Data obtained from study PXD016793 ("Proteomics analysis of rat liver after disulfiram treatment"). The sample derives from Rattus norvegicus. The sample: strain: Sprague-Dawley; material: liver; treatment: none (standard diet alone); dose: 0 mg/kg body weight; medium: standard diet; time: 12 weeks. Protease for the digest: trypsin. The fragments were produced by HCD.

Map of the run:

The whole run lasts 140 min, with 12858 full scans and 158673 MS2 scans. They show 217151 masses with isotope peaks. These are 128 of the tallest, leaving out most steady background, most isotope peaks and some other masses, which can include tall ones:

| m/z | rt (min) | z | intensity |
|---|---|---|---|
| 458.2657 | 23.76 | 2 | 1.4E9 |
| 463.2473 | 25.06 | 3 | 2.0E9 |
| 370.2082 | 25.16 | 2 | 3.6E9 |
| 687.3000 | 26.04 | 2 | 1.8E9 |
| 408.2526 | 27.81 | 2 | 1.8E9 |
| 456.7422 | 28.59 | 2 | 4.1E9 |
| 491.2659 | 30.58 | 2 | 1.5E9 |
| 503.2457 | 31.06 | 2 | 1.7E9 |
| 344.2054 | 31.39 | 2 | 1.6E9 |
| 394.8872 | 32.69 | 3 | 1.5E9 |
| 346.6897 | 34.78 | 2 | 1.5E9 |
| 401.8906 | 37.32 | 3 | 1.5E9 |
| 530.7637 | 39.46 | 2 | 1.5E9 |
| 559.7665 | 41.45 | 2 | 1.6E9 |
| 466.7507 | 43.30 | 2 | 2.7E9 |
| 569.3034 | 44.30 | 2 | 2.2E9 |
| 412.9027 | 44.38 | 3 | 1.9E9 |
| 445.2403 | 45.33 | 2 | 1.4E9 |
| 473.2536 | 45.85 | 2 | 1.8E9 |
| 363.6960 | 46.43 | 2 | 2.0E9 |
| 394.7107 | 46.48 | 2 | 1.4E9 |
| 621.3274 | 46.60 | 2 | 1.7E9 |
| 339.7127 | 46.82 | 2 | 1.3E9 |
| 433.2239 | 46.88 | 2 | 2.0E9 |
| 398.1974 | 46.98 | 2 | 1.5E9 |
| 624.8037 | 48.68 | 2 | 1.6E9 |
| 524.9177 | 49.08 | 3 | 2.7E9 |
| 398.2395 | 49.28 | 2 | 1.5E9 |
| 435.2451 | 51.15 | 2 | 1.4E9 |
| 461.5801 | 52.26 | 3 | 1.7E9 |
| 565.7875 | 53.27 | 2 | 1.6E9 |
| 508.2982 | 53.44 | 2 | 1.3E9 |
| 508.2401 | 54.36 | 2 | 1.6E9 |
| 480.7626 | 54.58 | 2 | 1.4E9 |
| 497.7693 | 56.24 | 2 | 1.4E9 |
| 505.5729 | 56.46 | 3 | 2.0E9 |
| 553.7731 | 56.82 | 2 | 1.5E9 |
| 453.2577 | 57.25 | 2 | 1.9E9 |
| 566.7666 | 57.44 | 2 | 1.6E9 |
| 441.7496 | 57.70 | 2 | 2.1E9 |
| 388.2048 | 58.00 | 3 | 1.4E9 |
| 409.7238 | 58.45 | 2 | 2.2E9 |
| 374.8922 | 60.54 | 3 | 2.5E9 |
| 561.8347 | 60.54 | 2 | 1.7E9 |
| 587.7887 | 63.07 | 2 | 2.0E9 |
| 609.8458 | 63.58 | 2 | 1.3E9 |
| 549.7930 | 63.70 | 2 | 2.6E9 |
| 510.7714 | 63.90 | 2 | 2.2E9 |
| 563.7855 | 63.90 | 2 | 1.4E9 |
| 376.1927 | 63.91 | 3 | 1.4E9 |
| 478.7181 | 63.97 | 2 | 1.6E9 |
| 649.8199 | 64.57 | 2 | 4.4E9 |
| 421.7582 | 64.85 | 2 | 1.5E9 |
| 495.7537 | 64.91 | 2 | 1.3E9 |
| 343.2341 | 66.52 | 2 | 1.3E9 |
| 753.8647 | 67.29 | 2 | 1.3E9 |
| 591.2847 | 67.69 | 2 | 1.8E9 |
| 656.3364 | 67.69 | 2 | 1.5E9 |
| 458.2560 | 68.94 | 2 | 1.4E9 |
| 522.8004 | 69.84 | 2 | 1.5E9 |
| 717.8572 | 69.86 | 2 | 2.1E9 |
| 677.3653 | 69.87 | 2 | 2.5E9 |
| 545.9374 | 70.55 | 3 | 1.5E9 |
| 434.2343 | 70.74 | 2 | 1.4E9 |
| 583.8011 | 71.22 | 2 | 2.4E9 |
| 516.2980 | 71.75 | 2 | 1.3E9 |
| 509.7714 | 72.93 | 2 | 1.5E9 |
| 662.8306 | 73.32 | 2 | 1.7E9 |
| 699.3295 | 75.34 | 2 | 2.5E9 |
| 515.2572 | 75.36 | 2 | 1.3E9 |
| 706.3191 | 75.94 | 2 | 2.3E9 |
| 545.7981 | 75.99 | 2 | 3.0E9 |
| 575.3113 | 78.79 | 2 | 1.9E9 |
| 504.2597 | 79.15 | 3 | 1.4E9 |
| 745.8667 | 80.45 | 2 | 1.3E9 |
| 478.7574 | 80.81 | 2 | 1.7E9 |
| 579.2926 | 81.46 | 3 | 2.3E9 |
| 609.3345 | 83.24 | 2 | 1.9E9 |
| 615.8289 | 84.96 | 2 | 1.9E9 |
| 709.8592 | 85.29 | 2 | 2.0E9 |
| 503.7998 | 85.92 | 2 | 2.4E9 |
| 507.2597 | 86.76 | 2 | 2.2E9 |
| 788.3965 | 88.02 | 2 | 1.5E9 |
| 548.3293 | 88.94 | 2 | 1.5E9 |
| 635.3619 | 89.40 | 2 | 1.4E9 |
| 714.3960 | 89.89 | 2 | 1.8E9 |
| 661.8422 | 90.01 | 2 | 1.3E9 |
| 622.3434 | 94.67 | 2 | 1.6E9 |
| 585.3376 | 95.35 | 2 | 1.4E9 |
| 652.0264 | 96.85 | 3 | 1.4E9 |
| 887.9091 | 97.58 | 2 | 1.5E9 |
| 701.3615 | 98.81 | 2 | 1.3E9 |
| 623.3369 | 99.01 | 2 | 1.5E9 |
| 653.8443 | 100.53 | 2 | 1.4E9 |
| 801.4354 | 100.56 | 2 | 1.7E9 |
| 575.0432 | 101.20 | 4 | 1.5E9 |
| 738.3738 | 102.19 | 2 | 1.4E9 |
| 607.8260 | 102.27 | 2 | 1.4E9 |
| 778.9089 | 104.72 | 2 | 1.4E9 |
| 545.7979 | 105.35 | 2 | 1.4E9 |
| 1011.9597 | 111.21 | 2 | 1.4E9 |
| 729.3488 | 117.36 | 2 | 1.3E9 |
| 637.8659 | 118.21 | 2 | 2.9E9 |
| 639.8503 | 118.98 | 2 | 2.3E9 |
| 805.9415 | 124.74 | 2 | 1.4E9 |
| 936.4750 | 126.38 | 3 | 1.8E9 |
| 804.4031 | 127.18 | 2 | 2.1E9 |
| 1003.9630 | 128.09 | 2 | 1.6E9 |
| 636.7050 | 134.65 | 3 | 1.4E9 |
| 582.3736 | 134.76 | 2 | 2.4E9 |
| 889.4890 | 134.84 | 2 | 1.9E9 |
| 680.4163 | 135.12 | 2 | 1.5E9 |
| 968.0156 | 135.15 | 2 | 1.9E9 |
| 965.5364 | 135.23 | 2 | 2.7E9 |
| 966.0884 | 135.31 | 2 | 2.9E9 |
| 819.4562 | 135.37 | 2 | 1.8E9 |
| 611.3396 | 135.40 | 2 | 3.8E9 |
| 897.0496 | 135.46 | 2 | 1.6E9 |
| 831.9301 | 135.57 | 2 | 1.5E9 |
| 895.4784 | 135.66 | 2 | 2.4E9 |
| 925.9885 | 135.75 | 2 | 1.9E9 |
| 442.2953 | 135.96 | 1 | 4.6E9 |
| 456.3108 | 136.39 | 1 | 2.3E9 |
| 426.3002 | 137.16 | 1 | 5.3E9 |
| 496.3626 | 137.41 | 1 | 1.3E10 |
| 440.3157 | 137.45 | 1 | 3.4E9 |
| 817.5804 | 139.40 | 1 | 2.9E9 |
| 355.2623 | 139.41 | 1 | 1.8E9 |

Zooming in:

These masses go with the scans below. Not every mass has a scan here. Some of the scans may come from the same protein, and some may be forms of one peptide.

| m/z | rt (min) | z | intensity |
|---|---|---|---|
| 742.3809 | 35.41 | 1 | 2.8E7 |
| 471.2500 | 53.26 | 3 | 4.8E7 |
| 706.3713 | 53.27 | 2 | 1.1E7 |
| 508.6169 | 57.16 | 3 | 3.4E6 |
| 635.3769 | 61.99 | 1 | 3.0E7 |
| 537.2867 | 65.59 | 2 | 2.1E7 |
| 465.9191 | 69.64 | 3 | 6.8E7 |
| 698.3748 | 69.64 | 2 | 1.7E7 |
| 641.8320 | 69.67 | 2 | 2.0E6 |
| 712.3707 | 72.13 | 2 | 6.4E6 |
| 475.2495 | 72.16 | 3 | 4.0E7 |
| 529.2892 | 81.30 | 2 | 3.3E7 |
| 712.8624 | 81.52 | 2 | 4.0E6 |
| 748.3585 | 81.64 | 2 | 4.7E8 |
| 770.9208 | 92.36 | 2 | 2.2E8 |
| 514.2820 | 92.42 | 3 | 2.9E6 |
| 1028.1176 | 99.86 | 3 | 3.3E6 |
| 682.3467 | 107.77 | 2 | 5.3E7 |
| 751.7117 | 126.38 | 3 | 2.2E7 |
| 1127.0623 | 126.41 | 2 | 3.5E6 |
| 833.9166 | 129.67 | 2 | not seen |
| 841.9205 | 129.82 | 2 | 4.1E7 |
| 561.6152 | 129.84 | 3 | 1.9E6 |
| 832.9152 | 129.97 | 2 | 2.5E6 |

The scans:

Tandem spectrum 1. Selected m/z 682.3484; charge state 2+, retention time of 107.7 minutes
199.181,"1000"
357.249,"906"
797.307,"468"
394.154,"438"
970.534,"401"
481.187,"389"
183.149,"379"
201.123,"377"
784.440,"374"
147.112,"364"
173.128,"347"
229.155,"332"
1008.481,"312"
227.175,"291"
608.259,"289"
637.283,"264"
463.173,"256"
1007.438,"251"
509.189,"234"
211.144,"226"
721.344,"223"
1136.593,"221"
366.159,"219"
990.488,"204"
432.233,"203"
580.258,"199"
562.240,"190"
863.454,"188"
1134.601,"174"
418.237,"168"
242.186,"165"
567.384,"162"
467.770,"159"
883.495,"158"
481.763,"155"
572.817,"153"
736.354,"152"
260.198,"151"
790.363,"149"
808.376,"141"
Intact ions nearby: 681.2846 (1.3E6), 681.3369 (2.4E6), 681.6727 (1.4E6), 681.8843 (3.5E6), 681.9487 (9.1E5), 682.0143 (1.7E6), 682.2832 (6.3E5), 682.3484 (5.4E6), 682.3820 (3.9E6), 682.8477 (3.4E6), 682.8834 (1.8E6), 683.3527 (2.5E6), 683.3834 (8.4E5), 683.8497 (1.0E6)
Candidate peptides:
1. C[Pyro-carbamidomethyl]LHSVGC[Carbamidomethyl]PLPLK	0.70
2. another sequence or form	0.30
From: Phosphoenolpyruvate carboxykinase, cytosolic [GTP] (Pck1, P07379), if the peptide is right
Peak assignments: 147.112 = y1, 260.198 = y2, 357.249 = y3, 567.384 = y5, 784.440 = y7, 883.495 = y8, 970.534 = y9, 394.154 = b3, 481.187 = b4, 580.258 = b5, 637.283 = b6, 797.307 = b7, 1007.438 = b9, 242.186 = y2-18, 463.173 = b4-18, 562.240 = b5-18, 366.159 = a3, 183.149 = internal PL-28, 211.144 = internal PL

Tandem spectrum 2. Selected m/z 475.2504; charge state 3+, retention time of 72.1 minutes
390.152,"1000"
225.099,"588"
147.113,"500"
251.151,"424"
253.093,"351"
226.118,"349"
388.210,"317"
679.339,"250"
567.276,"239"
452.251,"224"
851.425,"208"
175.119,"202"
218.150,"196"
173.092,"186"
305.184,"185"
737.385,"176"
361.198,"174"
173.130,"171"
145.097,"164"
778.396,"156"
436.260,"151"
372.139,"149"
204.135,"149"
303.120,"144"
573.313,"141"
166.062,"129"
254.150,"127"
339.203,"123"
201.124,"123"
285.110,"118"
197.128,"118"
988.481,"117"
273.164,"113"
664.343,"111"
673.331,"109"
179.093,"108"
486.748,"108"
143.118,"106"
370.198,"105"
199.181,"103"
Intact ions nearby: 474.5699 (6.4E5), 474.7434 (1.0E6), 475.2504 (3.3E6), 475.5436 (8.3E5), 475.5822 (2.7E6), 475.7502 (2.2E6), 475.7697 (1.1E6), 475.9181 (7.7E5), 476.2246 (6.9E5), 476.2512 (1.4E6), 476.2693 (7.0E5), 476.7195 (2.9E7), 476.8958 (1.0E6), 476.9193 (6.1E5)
Candidate peptides:
1. PPQLHNGLDFSAK	0.99
From: Phosphoenolpyruvate carboxykinase, cytosolic [GTP] (Pck1, P07379)
Peak assignments: 147.113 = y1, 218.150 = y2, 305.184 = y3, 452.251 = y4, 567.276 = y5, 737.385 = y7, 851.425 = y8, 988.481 = y9, 436.260 = b4, 573.313 = b5, 486.748 = b9^2+, 201.124 = y2-17, 339.203 = internal PQL

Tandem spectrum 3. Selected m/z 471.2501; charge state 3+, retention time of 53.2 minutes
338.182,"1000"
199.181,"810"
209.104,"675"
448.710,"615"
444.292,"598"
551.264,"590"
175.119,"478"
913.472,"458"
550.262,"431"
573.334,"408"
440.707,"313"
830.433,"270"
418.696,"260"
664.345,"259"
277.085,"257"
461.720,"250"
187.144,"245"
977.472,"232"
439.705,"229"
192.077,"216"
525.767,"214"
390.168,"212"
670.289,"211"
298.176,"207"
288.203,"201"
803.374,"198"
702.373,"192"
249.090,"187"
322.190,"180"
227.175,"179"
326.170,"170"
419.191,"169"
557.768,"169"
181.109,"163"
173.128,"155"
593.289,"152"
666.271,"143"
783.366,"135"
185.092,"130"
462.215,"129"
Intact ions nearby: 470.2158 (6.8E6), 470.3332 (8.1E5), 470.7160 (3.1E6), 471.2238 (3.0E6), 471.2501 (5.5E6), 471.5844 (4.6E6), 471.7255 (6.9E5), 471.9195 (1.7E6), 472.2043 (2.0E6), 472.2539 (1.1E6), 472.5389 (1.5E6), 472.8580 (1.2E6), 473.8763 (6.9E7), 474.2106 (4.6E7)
Candidate peptides:
1. LLAHM[Oxidation]QEEGVIR	0.99
From: Phosphoenolpyruvate carboxykinase, cytosolic [GTP] (Pck1, P07379)
Peak assignments: 175.119 = y1, 288.203 = y2, 444.292 = y4, 573.334 = y5, 702.373 = y6, 830.433 = y7, 977.472 = y8, 557.768 = y9^2+, 593.289 = y10^2+, 227.175 = b2, 913.472 = y8-64, 525.767 = y9-64^2+, 199.181 = a2, 322.190 = internal LAH

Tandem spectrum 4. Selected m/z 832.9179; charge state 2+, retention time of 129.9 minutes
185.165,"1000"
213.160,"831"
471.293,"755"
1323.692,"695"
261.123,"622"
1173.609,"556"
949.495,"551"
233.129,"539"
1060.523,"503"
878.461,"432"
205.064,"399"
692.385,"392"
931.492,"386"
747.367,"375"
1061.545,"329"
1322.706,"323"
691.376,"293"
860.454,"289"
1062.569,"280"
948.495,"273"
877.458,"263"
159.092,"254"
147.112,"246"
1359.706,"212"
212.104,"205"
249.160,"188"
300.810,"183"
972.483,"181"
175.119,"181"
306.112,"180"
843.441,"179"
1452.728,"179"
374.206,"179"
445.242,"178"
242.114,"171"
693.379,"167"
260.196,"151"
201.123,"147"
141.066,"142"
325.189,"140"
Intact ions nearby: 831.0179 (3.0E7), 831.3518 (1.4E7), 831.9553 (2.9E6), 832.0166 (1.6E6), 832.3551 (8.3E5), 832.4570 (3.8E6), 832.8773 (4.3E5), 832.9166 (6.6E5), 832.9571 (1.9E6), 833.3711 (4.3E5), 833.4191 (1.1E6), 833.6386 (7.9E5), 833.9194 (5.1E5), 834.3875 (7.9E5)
Candidate peptides: unassigned

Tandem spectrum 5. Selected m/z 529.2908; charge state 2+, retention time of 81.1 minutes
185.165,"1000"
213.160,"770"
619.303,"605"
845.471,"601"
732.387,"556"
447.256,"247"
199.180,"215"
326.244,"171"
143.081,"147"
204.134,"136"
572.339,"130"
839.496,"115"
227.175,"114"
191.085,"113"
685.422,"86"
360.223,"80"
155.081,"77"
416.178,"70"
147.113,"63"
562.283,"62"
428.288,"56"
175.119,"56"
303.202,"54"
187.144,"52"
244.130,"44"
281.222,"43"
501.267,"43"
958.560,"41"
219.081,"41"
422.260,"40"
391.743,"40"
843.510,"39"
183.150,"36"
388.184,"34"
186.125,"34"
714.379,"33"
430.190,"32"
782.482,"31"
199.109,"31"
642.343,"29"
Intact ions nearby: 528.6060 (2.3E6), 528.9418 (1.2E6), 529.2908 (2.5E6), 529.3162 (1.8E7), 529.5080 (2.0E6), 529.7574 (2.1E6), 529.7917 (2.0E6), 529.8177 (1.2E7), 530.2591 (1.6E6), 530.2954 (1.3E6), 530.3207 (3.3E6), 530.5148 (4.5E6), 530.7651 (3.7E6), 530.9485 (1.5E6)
Candidate peptides:
1. SMGPLGSPLAK	0.90
From: Phosphoenolpyruvate carboxykinase, cytosolic [GTP] (Pck1, P07379)
Peak assignments: 147.113 = y1, 428.288 = y4, 572.339 = y6, 685.422 = y7, 782.482 = y8, 391.743 = y8^2+, 839.496 = y9, 219.081 = b2, 191.085 = a2

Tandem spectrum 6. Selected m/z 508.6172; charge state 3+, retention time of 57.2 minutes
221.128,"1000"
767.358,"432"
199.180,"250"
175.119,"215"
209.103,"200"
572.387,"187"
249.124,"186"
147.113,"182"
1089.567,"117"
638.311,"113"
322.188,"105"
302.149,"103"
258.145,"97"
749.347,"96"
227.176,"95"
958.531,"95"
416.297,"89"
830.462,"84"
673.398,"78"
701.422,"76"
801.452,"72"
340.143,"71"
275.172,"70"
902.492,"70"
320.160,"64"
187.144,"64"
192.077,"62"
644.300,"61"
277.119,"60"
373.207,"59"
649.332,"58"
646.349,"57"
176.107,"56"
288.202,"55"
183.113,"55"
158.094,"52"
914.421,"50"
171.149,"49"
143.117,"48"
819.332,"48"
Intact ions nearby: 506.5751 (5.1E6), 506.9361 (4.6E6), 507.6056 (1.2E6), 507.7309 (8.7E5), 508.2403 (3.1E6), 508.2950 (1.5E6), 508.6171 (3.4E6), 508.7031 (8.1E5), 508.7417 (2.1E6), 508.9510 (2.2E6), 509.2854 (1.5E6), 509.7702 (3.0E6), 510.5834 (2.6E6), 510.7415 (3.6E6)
Against scan 3, this peptide measures about 112.10 Da heavier. The peaks in common include that scan's b2. Shifted by that mass, divided by the ion's charge: that scan's y8 to 1089.567 (y9 here), y10^2+ to 649.332 (y11^2+ here).
Candidate peptides:
1. LLAHMQEEGVIRK	0.99
From: Phosphoenolpyruvate carboxykinase, cytosolic [GTP] (Pck1, P07379)
Peak assignments: 147.113 = y1, 416.297 = y3, 572.387 = y5, 701.422 = y6, 830.462 = y7, 958.531 = y8, 1089.567 = y9, 649.332 = y11^2+, 227.176 = b2, 199.180 = a2, 322.188 = internal LAH, 340.143 = internal AHM

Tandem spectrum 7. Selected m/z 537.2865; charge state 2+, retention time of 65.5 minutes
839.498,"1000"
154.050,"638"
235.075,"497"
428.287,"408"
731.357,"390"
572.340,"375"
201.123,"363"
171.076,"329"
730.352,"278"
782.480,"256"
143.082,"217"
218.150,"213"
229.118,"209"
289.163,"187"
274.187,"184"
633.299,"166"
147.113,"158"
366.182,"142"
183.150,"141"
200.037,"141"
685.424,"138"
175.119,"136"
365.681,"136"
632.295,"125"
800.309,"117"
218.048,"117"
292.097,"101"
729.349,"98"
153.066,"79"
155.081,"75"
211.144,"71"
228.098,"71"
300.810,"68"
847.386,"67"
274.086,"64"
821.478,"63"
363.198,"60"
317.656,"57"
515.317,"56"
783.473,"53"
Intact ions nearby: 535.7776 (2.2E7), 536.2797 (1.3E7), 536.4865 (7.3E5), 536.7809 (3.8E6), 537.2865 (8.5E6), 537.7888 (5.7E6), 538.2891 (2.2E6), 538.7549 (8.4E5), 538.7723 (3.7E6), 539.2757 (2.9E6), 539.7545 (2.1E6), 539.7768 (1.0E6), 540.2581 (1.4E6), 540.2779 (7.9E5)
Relative to scan 5, the neutral mass is about 15.99 Da heavier. The peaks in common include that scan's y1, y4, y6, y7, y8 and y9. Shifted by that mass: scan 5's b2 to 235.075.
Candidate peptides:
1. SM[Oxidation]GPLGSPLAK	0.99
From: Phosphoenolpyruvate carboxykinase, cytosolic [GTP] (Pck1, P07379)
Peak assignments: 147.113 = y1, 218.150 = y2, 428.287 = y4, 515.317 = y5, 572.340 = y6, 685.424 = y7, 782.480 = y8, 839.498 = y9, 235.075 = b2, 292.097 = b3, 201.123 = y2-17, 171.076 = b2-64, 228.098 = b3-64, 274.086 = b3-18, 155.081 = internal GP, 183.150 = internal PL-28, 211.144 = internal PL

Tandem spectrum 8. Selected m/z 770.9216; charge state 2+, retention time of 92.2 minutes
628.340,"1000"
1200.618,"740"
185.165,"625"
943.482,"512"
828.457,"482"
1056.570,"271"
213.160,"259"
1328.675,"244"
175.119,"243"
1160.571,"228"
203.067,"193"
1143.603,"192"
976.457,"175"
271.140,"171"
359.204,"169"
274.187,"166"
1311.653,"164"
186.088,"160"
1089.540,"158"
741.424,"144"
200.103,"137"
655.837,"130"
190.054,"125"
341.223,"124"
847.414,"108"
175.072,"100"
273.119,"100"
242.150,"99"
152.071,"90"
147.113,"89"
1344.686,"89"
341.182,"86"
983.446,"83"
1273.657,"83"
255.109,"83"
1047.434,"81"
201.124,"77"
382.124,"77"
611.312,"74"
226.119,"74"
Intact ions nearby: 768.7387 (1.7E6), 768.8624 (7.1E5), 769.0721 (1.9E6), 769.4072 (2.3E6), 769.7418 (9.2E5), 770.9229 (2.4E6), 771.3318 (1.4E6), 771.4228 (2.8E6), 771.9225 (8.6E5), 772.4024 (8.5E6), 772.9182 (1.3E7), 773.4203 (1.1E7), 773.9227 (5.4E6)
Candidate peptides:
1. VIQGSLDSLPQEVR	0.99
From: Phosphoenolpyruvate carboxykinase, cytosolic [GTP] (Pck1, P07379)
Peak assignments: 175.119 = y1, 274.187 = y2, 628.340 = y5, 741.424 = y6, 828.457 = y7, 943.482 = y8, 1056.570 = y9, 1143.603 = y10, 1200.618 = y11, 1328.675 = y12, 213.160 = b2, 341.223 = b3, 611.312 = y5-17, 1311.653 = y12-17, 655.837 = y12-18^2+, 185.165 = a2, 175.072 = internal DS-28, 186.088 = internal QG, 201.124 = internal SL, 203.067 = internal DS, 226.119 = internal PQ, 242.150 = internal IQ, 255.109 = internal QGS-18, 273.119 = internal QGS

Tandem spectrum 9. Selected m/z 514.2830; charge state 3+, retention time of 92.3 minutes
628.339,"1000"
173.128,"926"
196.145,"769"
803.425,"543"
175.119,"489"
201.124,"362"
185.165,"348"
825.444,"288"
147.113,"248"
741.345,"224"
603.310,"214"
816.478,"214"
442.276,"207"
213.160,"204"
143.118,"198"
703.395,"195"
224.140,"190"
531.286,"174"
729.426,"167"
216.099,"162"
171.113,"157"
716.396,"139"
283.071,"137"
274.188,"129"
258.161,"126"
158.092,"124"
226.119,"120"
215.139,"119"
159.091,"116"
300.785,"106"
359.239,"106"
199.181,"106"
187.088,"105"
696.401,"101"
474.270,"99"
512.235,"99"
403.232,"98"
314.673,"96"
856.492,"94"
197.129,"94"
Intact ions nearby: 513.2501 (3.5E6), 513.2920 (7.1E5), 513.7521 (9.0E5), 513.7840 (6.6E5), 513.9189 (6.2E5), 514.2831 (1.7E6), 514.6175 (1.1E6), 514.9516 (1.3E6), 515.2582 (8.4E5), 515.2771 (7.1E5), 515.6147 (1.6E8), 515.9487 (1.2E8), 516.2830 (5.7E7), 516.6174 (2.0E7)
The same neutral mass as scan 8, in a different charge state and at about the same time. Recurring here: that scan's b2, y1, y2 and y5.
Candidate peptides:
1. VIQGSLDSLPQEVR	0.90
From: Phosphoenolpyruvate carboxykinase, cytosolic [GTP] (Pck1, P07379)
Peak assignments: 175.119 = y1, 274.188 = y2, 403.232 = y3, 531.286 = y4, 628.339 = y5, 314.673 = y5^2+, 213.160 = b2, 158.092 = y1-17, 185.165 = a2

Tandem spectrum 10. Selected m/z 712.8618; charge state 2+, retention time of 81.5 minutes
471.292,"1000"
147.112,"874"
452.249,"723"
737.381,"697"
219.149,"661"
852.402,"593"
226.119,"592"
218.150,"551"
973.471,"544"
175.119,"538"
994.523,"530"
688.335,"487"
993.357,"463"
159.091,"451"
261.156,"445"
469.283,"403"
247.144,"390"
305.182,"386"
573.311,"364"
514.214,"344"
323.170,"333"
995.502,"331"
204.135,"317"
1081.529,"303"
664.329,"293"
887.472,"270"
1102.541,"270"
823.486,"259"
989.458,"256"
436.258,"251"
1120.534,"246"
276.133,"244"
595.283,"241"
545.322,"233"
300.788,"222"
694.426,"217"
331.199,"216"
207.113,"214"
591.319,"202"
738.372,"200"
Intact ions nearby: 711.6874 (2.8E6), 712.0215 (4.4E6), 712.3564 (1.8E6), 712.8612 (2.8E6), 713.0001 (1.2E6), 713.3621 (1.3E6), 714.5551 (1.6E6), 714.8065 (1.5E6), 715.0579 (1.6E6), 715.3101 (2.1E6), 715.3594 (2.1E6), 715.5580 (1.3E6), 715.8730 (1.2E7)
Against scan 2, this peptide measures about 0.98 Da heavier. The peaks in common include scan 2's b4, b5, y1, y2, y3, y4 and y7. Shifted by that mass: that scan's y8 to 852.402, y9 to 989.458.
Candidate peptides:
1. PPQLHN[Deamidated]GLDFSAK	0.99
From: Phosphoenolpyruvate carboxykinase, cytosolic [GTP] (Pck1, P07379)
Peak assignments: 147.112 = y1, 218.150 = y2, 305.182 = y3, 452.249 = y4, 737.381 = y7, 852.402 = y8, 989.458 = y9, 1102.541 = y10, 664.329 = y12^2+, 323.170 = b3, 436.258 = b4, 573.311 = b5, 688.335 = b6, 973.471 = b9, 1120.534 = b10, 595.283 = b11-18^2+, 226.119 = internal PQ

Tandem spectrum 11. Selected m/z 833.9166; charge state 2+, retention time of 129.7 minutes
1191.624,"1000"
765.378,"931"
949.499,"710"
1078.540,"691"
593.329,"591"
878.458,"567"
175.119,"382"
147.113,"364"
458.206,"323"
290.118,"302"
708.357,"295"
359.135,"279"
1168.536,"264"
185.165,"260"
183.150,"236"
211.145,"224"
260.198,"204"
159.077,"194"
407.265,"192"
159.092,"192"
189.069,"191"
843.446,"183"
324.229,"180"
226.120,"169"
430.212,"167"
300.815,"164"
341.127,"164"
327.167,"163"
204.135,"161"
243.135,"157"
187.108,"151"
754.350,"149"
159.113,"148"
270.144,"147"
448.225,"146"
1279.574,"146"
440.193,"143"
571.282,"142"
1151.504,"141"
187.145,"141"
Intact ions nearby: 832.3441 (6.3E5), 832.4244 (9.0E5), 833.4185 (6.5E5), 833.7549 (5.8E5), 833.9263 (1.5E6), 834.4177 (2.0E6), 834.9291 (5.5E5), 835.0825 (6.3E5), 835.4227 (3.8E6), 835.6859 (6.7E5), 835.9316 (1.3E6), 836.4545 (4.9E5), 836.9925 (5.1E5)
Candidate peptides:
1. MGTSVLEALGDGEFIK	0.90
From: Phosphoenolpyruvate carboxykinase, cytosolic [GTP] (Pck1, P07379)
Peak assignments: 147.113 = y1, 260.198 = y2, 407.265 = y3, 593.329 = y5, 708.357 = y6, 765.378 = y7, 878.458 = y8, 949.499 = y9, 1078.540 = y10, 1191.624 = y11, 189.069 = b2, 290.118 = b3, 359.135 = b4-18, 458.206 = b5-18, 159.077 = internal GT, 159.113 = internal SV-28, 187.108 = internal SV, 243.135 = internal LE

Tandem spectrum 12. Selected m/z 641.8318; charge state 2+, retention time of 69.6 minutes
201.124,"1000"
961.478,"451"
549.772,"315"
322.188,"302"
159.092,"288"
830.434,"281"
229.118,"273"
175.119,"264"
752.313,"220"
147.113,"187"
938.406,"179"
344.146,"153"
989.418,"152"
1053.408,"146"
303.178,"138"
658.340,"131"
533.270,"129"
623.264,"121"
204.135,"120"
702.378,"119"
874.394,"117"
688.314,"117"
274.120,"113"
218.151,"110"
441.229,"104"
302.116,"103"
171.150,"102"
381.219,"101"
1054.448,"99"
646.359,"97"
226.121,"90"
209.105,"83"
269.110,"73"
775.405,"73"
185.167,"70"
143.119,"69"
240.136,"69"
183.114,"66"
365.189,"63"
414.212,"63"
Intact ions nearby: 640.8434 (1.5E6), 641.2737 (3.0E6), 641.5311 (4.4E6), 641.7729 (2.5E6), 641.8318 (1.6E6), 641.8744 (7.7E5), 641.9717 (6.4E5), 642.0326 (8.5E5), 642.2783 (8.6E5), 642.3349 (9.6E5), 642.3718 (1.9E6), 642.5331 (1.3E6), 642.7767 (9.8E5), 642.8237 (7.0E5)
Relative to scan 3, the neutral mass is about 129.08 Da lighter. The peaks in common include scan 3's y1, y6 and y7.
Candidate peptides:
1. LAHMQEEGVIR	0.99
From: Phosphoenolpyruvate carboxykinase, cytosolic [GTP] (Pck1, P07379)
Peak assignments: 175.119 = y1, 702.378 = y6, 830.434 = y7, 961.478 = y8, 549.772 = y9^2+, 322.188 = b3

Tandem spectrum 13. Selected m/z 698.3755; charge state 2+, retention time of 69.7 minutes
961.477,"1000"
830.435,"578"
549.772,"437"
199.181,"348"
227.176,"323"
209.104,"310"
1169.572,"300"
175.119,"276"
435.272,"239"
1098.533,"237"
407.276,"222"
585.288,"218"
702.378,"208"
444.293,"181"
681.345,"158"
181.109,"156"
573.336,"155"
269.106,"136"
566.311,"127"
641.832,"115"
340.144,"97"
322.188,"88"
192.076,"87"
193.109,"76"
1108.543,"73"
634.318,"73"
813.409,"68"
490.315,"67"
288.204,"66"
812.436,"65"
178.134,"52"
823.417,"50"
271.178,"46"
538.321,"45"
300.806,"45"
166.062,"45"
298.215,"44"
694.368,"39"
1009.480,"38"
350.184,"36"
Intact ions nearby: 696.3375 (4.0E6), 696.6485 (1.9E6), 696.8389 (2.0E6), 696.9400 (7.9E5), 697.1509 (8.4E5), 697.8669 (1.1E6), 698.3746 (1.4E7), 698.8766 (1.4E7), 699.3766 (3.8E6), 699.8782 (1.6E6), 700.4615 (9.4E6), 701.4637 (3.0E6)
Compared with scan 3, the neutral mass is about 15.99 Da lighter. Recurring here: that scan's b2, y1, y2, y4, y5, y6 and y7. Shifted by that mass, divided by the ion's charge: that scan's y8 to 961.477, y9^2+ to 549.772, y10^2+ to 585.288.
Candidate peptides:
1. LLAHMQEEGVIR	0.99
From: Phosphoenolpyruvate carboxykinase, cytosolic [GTP] (Pck1, P07379)
Peak assignments: 175.119 = y1, 288.204 = y2, 444.293 = y4, 573.336 = y5, 702.378 = y6, 830.435 = y7, 961.477 = y8, 1098.533 = y9, 549.772 = y9^2+, 1169.572 = y10, 585.288 = y10^2+, 641.832 = y11^2+, 227.176 = b2, 298.215 = b3, 435.272 = b4, 566.311 = b5, 694.368 = b6, 823.417 = b7, 1009.480 = b9, 1108.543 = b10, 271.178 = y2-17, 812.436 = y7-18, 813.409 = y7-17, 199.181 = a2, 407.276 = a4, 538.321 = a5, 181.109 = internal AH-28, 209.104 = internal AH, 269.106 = internal HM, 322.188 = internal LAH, 340.144 = internal AHM

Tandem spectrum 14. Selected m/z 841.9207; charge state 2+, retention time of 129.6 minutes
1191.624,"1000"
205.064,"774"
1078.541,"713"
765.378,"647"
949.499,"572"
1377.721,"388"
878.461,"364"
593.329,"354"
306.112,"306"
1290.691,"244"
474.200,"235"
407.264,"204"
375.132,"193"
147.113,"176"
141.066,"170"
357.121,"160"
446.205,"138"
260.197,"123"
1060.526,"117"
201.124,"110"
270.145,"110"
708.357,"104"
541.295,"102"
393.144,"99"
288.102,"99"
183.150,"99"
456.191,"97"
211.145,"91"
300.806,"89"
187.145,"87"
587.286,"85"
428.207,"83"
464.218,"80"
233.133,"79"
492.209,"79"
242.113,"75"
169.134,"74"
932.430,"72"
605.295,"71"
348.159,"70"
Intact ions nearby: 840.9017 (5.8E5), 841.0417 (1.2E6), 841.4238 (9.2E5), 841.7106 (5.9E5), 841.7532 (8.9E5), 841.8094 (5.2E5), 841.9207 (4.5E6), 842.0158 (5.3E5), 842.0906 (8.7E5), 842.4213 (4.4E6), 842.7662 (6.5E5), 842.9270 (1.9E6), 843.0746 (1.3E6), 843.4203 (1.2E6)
Against scan 11, this peptide measures about 16.01 Da heavier. Recurring here: scan 11's y3, y5, y6, y7, y8, y9, y10 and y11.
Candidate peptides:
1. M[Oxidation]GTSVLEALGDGEFIK	0.99
From: Phosphoenolpyruvate carboxykinase, cytosolic [GTP] (Pck1, P07379)
Peak assignments: 147.113 = y1, 260.197 = y2, 407.264 = y3, 593.329 = y5, 708.357 = y6, 765.378 = y7, 878.461 = y8, 949.499 = y9, 1078.541 = y10, 1191.624 = y11, 1290.691 = y12, 1377.721 = y13, 205.064 = b2, 306.112 = b3, 393.144 = b4, 492.209 = b5, 605.295 = b6, 1060.526 = y10-18, 141.066 = b2-64, 242.113 = b3-64, 288.102 = b3-18, 375.132 = b4-18, 474.200 = b5-18, 541.295 = b6-64, 587.286 = b6-18, 464.218 = a5

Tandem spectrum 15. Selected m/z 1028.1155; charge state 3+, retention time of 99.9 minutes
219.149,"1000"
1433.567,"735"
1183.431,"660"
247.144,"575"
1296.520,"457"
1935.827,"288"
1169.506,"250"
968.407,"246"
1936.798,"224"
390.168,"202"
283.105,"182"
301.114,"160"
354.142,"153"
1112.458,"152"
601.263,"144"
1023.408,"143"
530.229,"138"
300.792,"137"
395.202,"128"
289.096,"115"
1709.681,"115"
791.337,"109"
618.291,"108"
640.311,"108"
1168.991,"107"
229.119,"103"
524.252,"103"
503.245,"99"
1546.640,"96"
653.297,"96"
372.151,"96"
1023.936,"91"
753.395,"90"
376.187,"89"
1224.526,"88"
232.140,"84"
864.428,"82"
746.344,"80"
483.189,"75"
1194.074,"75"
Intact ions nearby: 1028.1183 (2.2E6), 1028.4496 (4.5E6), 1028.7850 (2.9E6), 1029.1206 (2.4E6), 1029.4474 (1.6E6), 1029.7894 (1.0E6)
Candidate peptides:
1. FVEGNAQLC[Carbamidomethyl]QPEYIHIC[Carbamidomethyl]D[Dehydrated]GSEEEYGR	0.55
2. FVEGNAQLC[Carbamidomethyl]QPEYIHIC[Carbamidomethyl]DGS[Dehydrated]EEEYGR	0.15
3. FVEGNAQLC[Carbamidomethyl]QPEYIHIC[Carbamidomethyl]DGSE[Dehydrated]EEYGR	0.10
4. another sequence or form	0.20
From: Phosphoenolpyruvate carboxykinase, cytosolic [GTP] (Pck1, P07379)
Peak assignments, taking the likeliest candidate: 232.140 = y2, 395.202 = y3, 524.252 = y4, 653.297 = y5, 1023.408 = y9, 1183.431 = y10, 1296.520 = y11, 1433.567 = y12, 1546.640 = y13, 1935.827 = y16, 968.407 = y16^2+, 1112.458 = y18^2+, 1168.991 = y19^2+, 247.144 = b2, 376.187 = b3, 618.291 = b6, 746.344 = b7, 1023.936 = y17-17^2+, 1224.526 = y20-17^2+, 530.229 = b5-17, 601.263 = b6-17, 219.149 = a2, 229.119 = internal VE, 283.105 = internal EGN-18, 289.096 = internal C[Carbamidomethyl]Q, 301.114 = internal EGN, 372.151 = internal EGNA, 390.168 = internal PEY, 640.311 = internal PEYIH, 753.395 = internal PEYIHI

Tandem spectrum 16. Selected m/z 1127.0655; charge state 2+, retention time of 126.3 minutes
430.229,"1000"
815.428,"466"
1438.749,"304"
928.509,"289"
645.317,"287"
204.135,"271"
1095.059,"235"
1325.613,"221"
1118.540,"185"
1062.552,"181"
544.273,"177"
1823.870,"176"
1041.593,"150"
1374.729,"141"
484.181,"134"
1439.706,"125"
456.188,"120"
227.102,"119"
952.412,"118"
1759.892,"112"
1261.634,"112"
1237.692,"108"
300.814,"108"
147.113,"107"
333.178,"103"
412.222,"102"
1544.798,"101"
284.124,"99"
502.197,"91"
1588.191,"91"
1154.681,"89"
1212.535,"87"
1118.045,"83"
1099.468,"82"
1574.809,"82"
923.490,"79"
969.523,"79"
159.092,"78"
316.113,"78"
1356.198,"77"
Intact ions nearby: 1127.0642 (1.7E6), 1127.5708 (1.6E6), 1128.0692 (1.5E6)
Candidate peptides:
1. EEGWLAEHM[Oxidation]LILGITNPEGK	0.99
From: Phosphoenolpyruvate carboxykinase, cytosolic [GTP] (Pck1, P07379)
Peak assignments: 147.113 = y1, 204.135 = y2, 333.178 = y3, 430.229 = y4, 544.273 = y5, 645.317 = y6, 815.428 = y8, 928.509 = y9, 1041.593 = y10, 1154.681 = y11, 1438.749 = y13, 969.523 = y17^2+, 1062.552 = y19^2+, 316.113 = b3, 502.197 = b4, 952.412 = b8, 1099.468 = b9, 1212.535 = b10, 1325.613 = b11, 1823.870 = b16, 412.222 = y4-18, 484.181 = b4-18, 1759.892 = b16-64, 1095.059 = p-64^2+, 1118.045 = p-18^2+, 1118.540 = p-17^2+, 227.102 = internal PE, 284.124 = internal PEG, 159.092 = W immonium

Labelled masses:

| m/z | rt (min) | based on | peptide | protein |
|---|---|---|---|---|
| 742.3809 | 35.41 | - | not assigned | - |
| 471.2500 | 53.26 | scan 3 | LLAHM[Oxidation]QEEGVIR | Pck1 |
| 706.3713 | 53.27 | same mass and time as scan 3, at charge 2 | LLAHM[Oxidation]QEEGVIR | Pck1 |
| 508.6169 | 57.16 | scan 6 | LLAHMQEEGVIRK | Pck1 |
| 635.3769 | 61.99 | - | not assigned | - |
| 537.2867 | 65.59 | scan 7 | SM[Oxidation]GPLGSPLAK | Pck1 |
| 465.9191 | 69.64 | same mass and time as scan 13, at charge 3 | LLAHMQEEGVIR | Pck1 |
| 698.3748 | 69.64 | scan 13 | LLAHMQEEGVIR | Pck1 |
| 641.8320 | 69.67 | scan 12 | LAHMQEEGVIR | Pck1 |
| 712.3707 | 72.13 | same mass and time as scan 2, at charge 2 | PPQLHNGLDFSAK | Pck1 |
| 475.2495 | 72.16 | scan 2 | PPQLHNGLDFSAK | Pck1 |
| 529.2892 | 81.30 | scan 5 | SMGPLGSPLAK | Pck1 |
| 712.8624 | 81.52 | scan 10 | PPQLHN[Deamidated]GLDFSAK | Pck1 |
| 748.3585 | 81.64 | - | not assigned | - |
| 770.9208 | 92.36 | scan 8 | VIQGSLDSLPQEVR | Pck1 |
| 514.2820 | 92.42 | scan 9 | VIQGSLDSLPQEVR | Pck1 |
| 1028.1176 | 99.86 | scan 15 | FVEGNAQLC[Carbamidomethyl]QPEYIHIC[Carbamidomethyl]D[Dehydrated]GSEEEYGR (site uncertain) | Pck1 |
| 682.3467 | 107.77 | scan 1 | C[Pyro-carbamidomethyl]LHSVGC[Carbamidomethyl]PLPLK (uncertain) | Pck1, if the peptide is right |
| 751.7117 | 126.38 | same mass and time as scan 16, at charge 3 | EEGWLAEHM[Oxidation]LILGITNPEGK | Pck1 |
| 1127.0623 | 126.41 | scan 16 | EEGWLAEHM[Oxidation]LILGITNPEGK | Pck1 |
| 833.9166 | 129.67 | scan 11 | MGTSVLEALGDGEFIK | Pck1 |
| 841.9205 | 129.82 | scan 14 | M[Oxidation]GTSVLEALGDGEFIK | Pck1 |
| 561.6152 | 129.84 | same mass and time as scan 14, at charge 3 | M[Oxidation]GTSVLEALGDGEFIK | Pck1 |
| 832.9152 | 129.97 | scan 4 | not assigned | - |

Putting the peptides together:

- Scans 2, 3, 5, 6, 7, 8, 9, 10, 11, 12, 13, 14, 15 and 16: 9 peptides of Phosphoenolpyruvate carboxykinase, cytosolic [GTP] (Pck1, P07379). These scans cover residues 2-28, 30-68, 145-155, 176-191 and 257-276 of its 622 residues. Scan 1 may belong here too.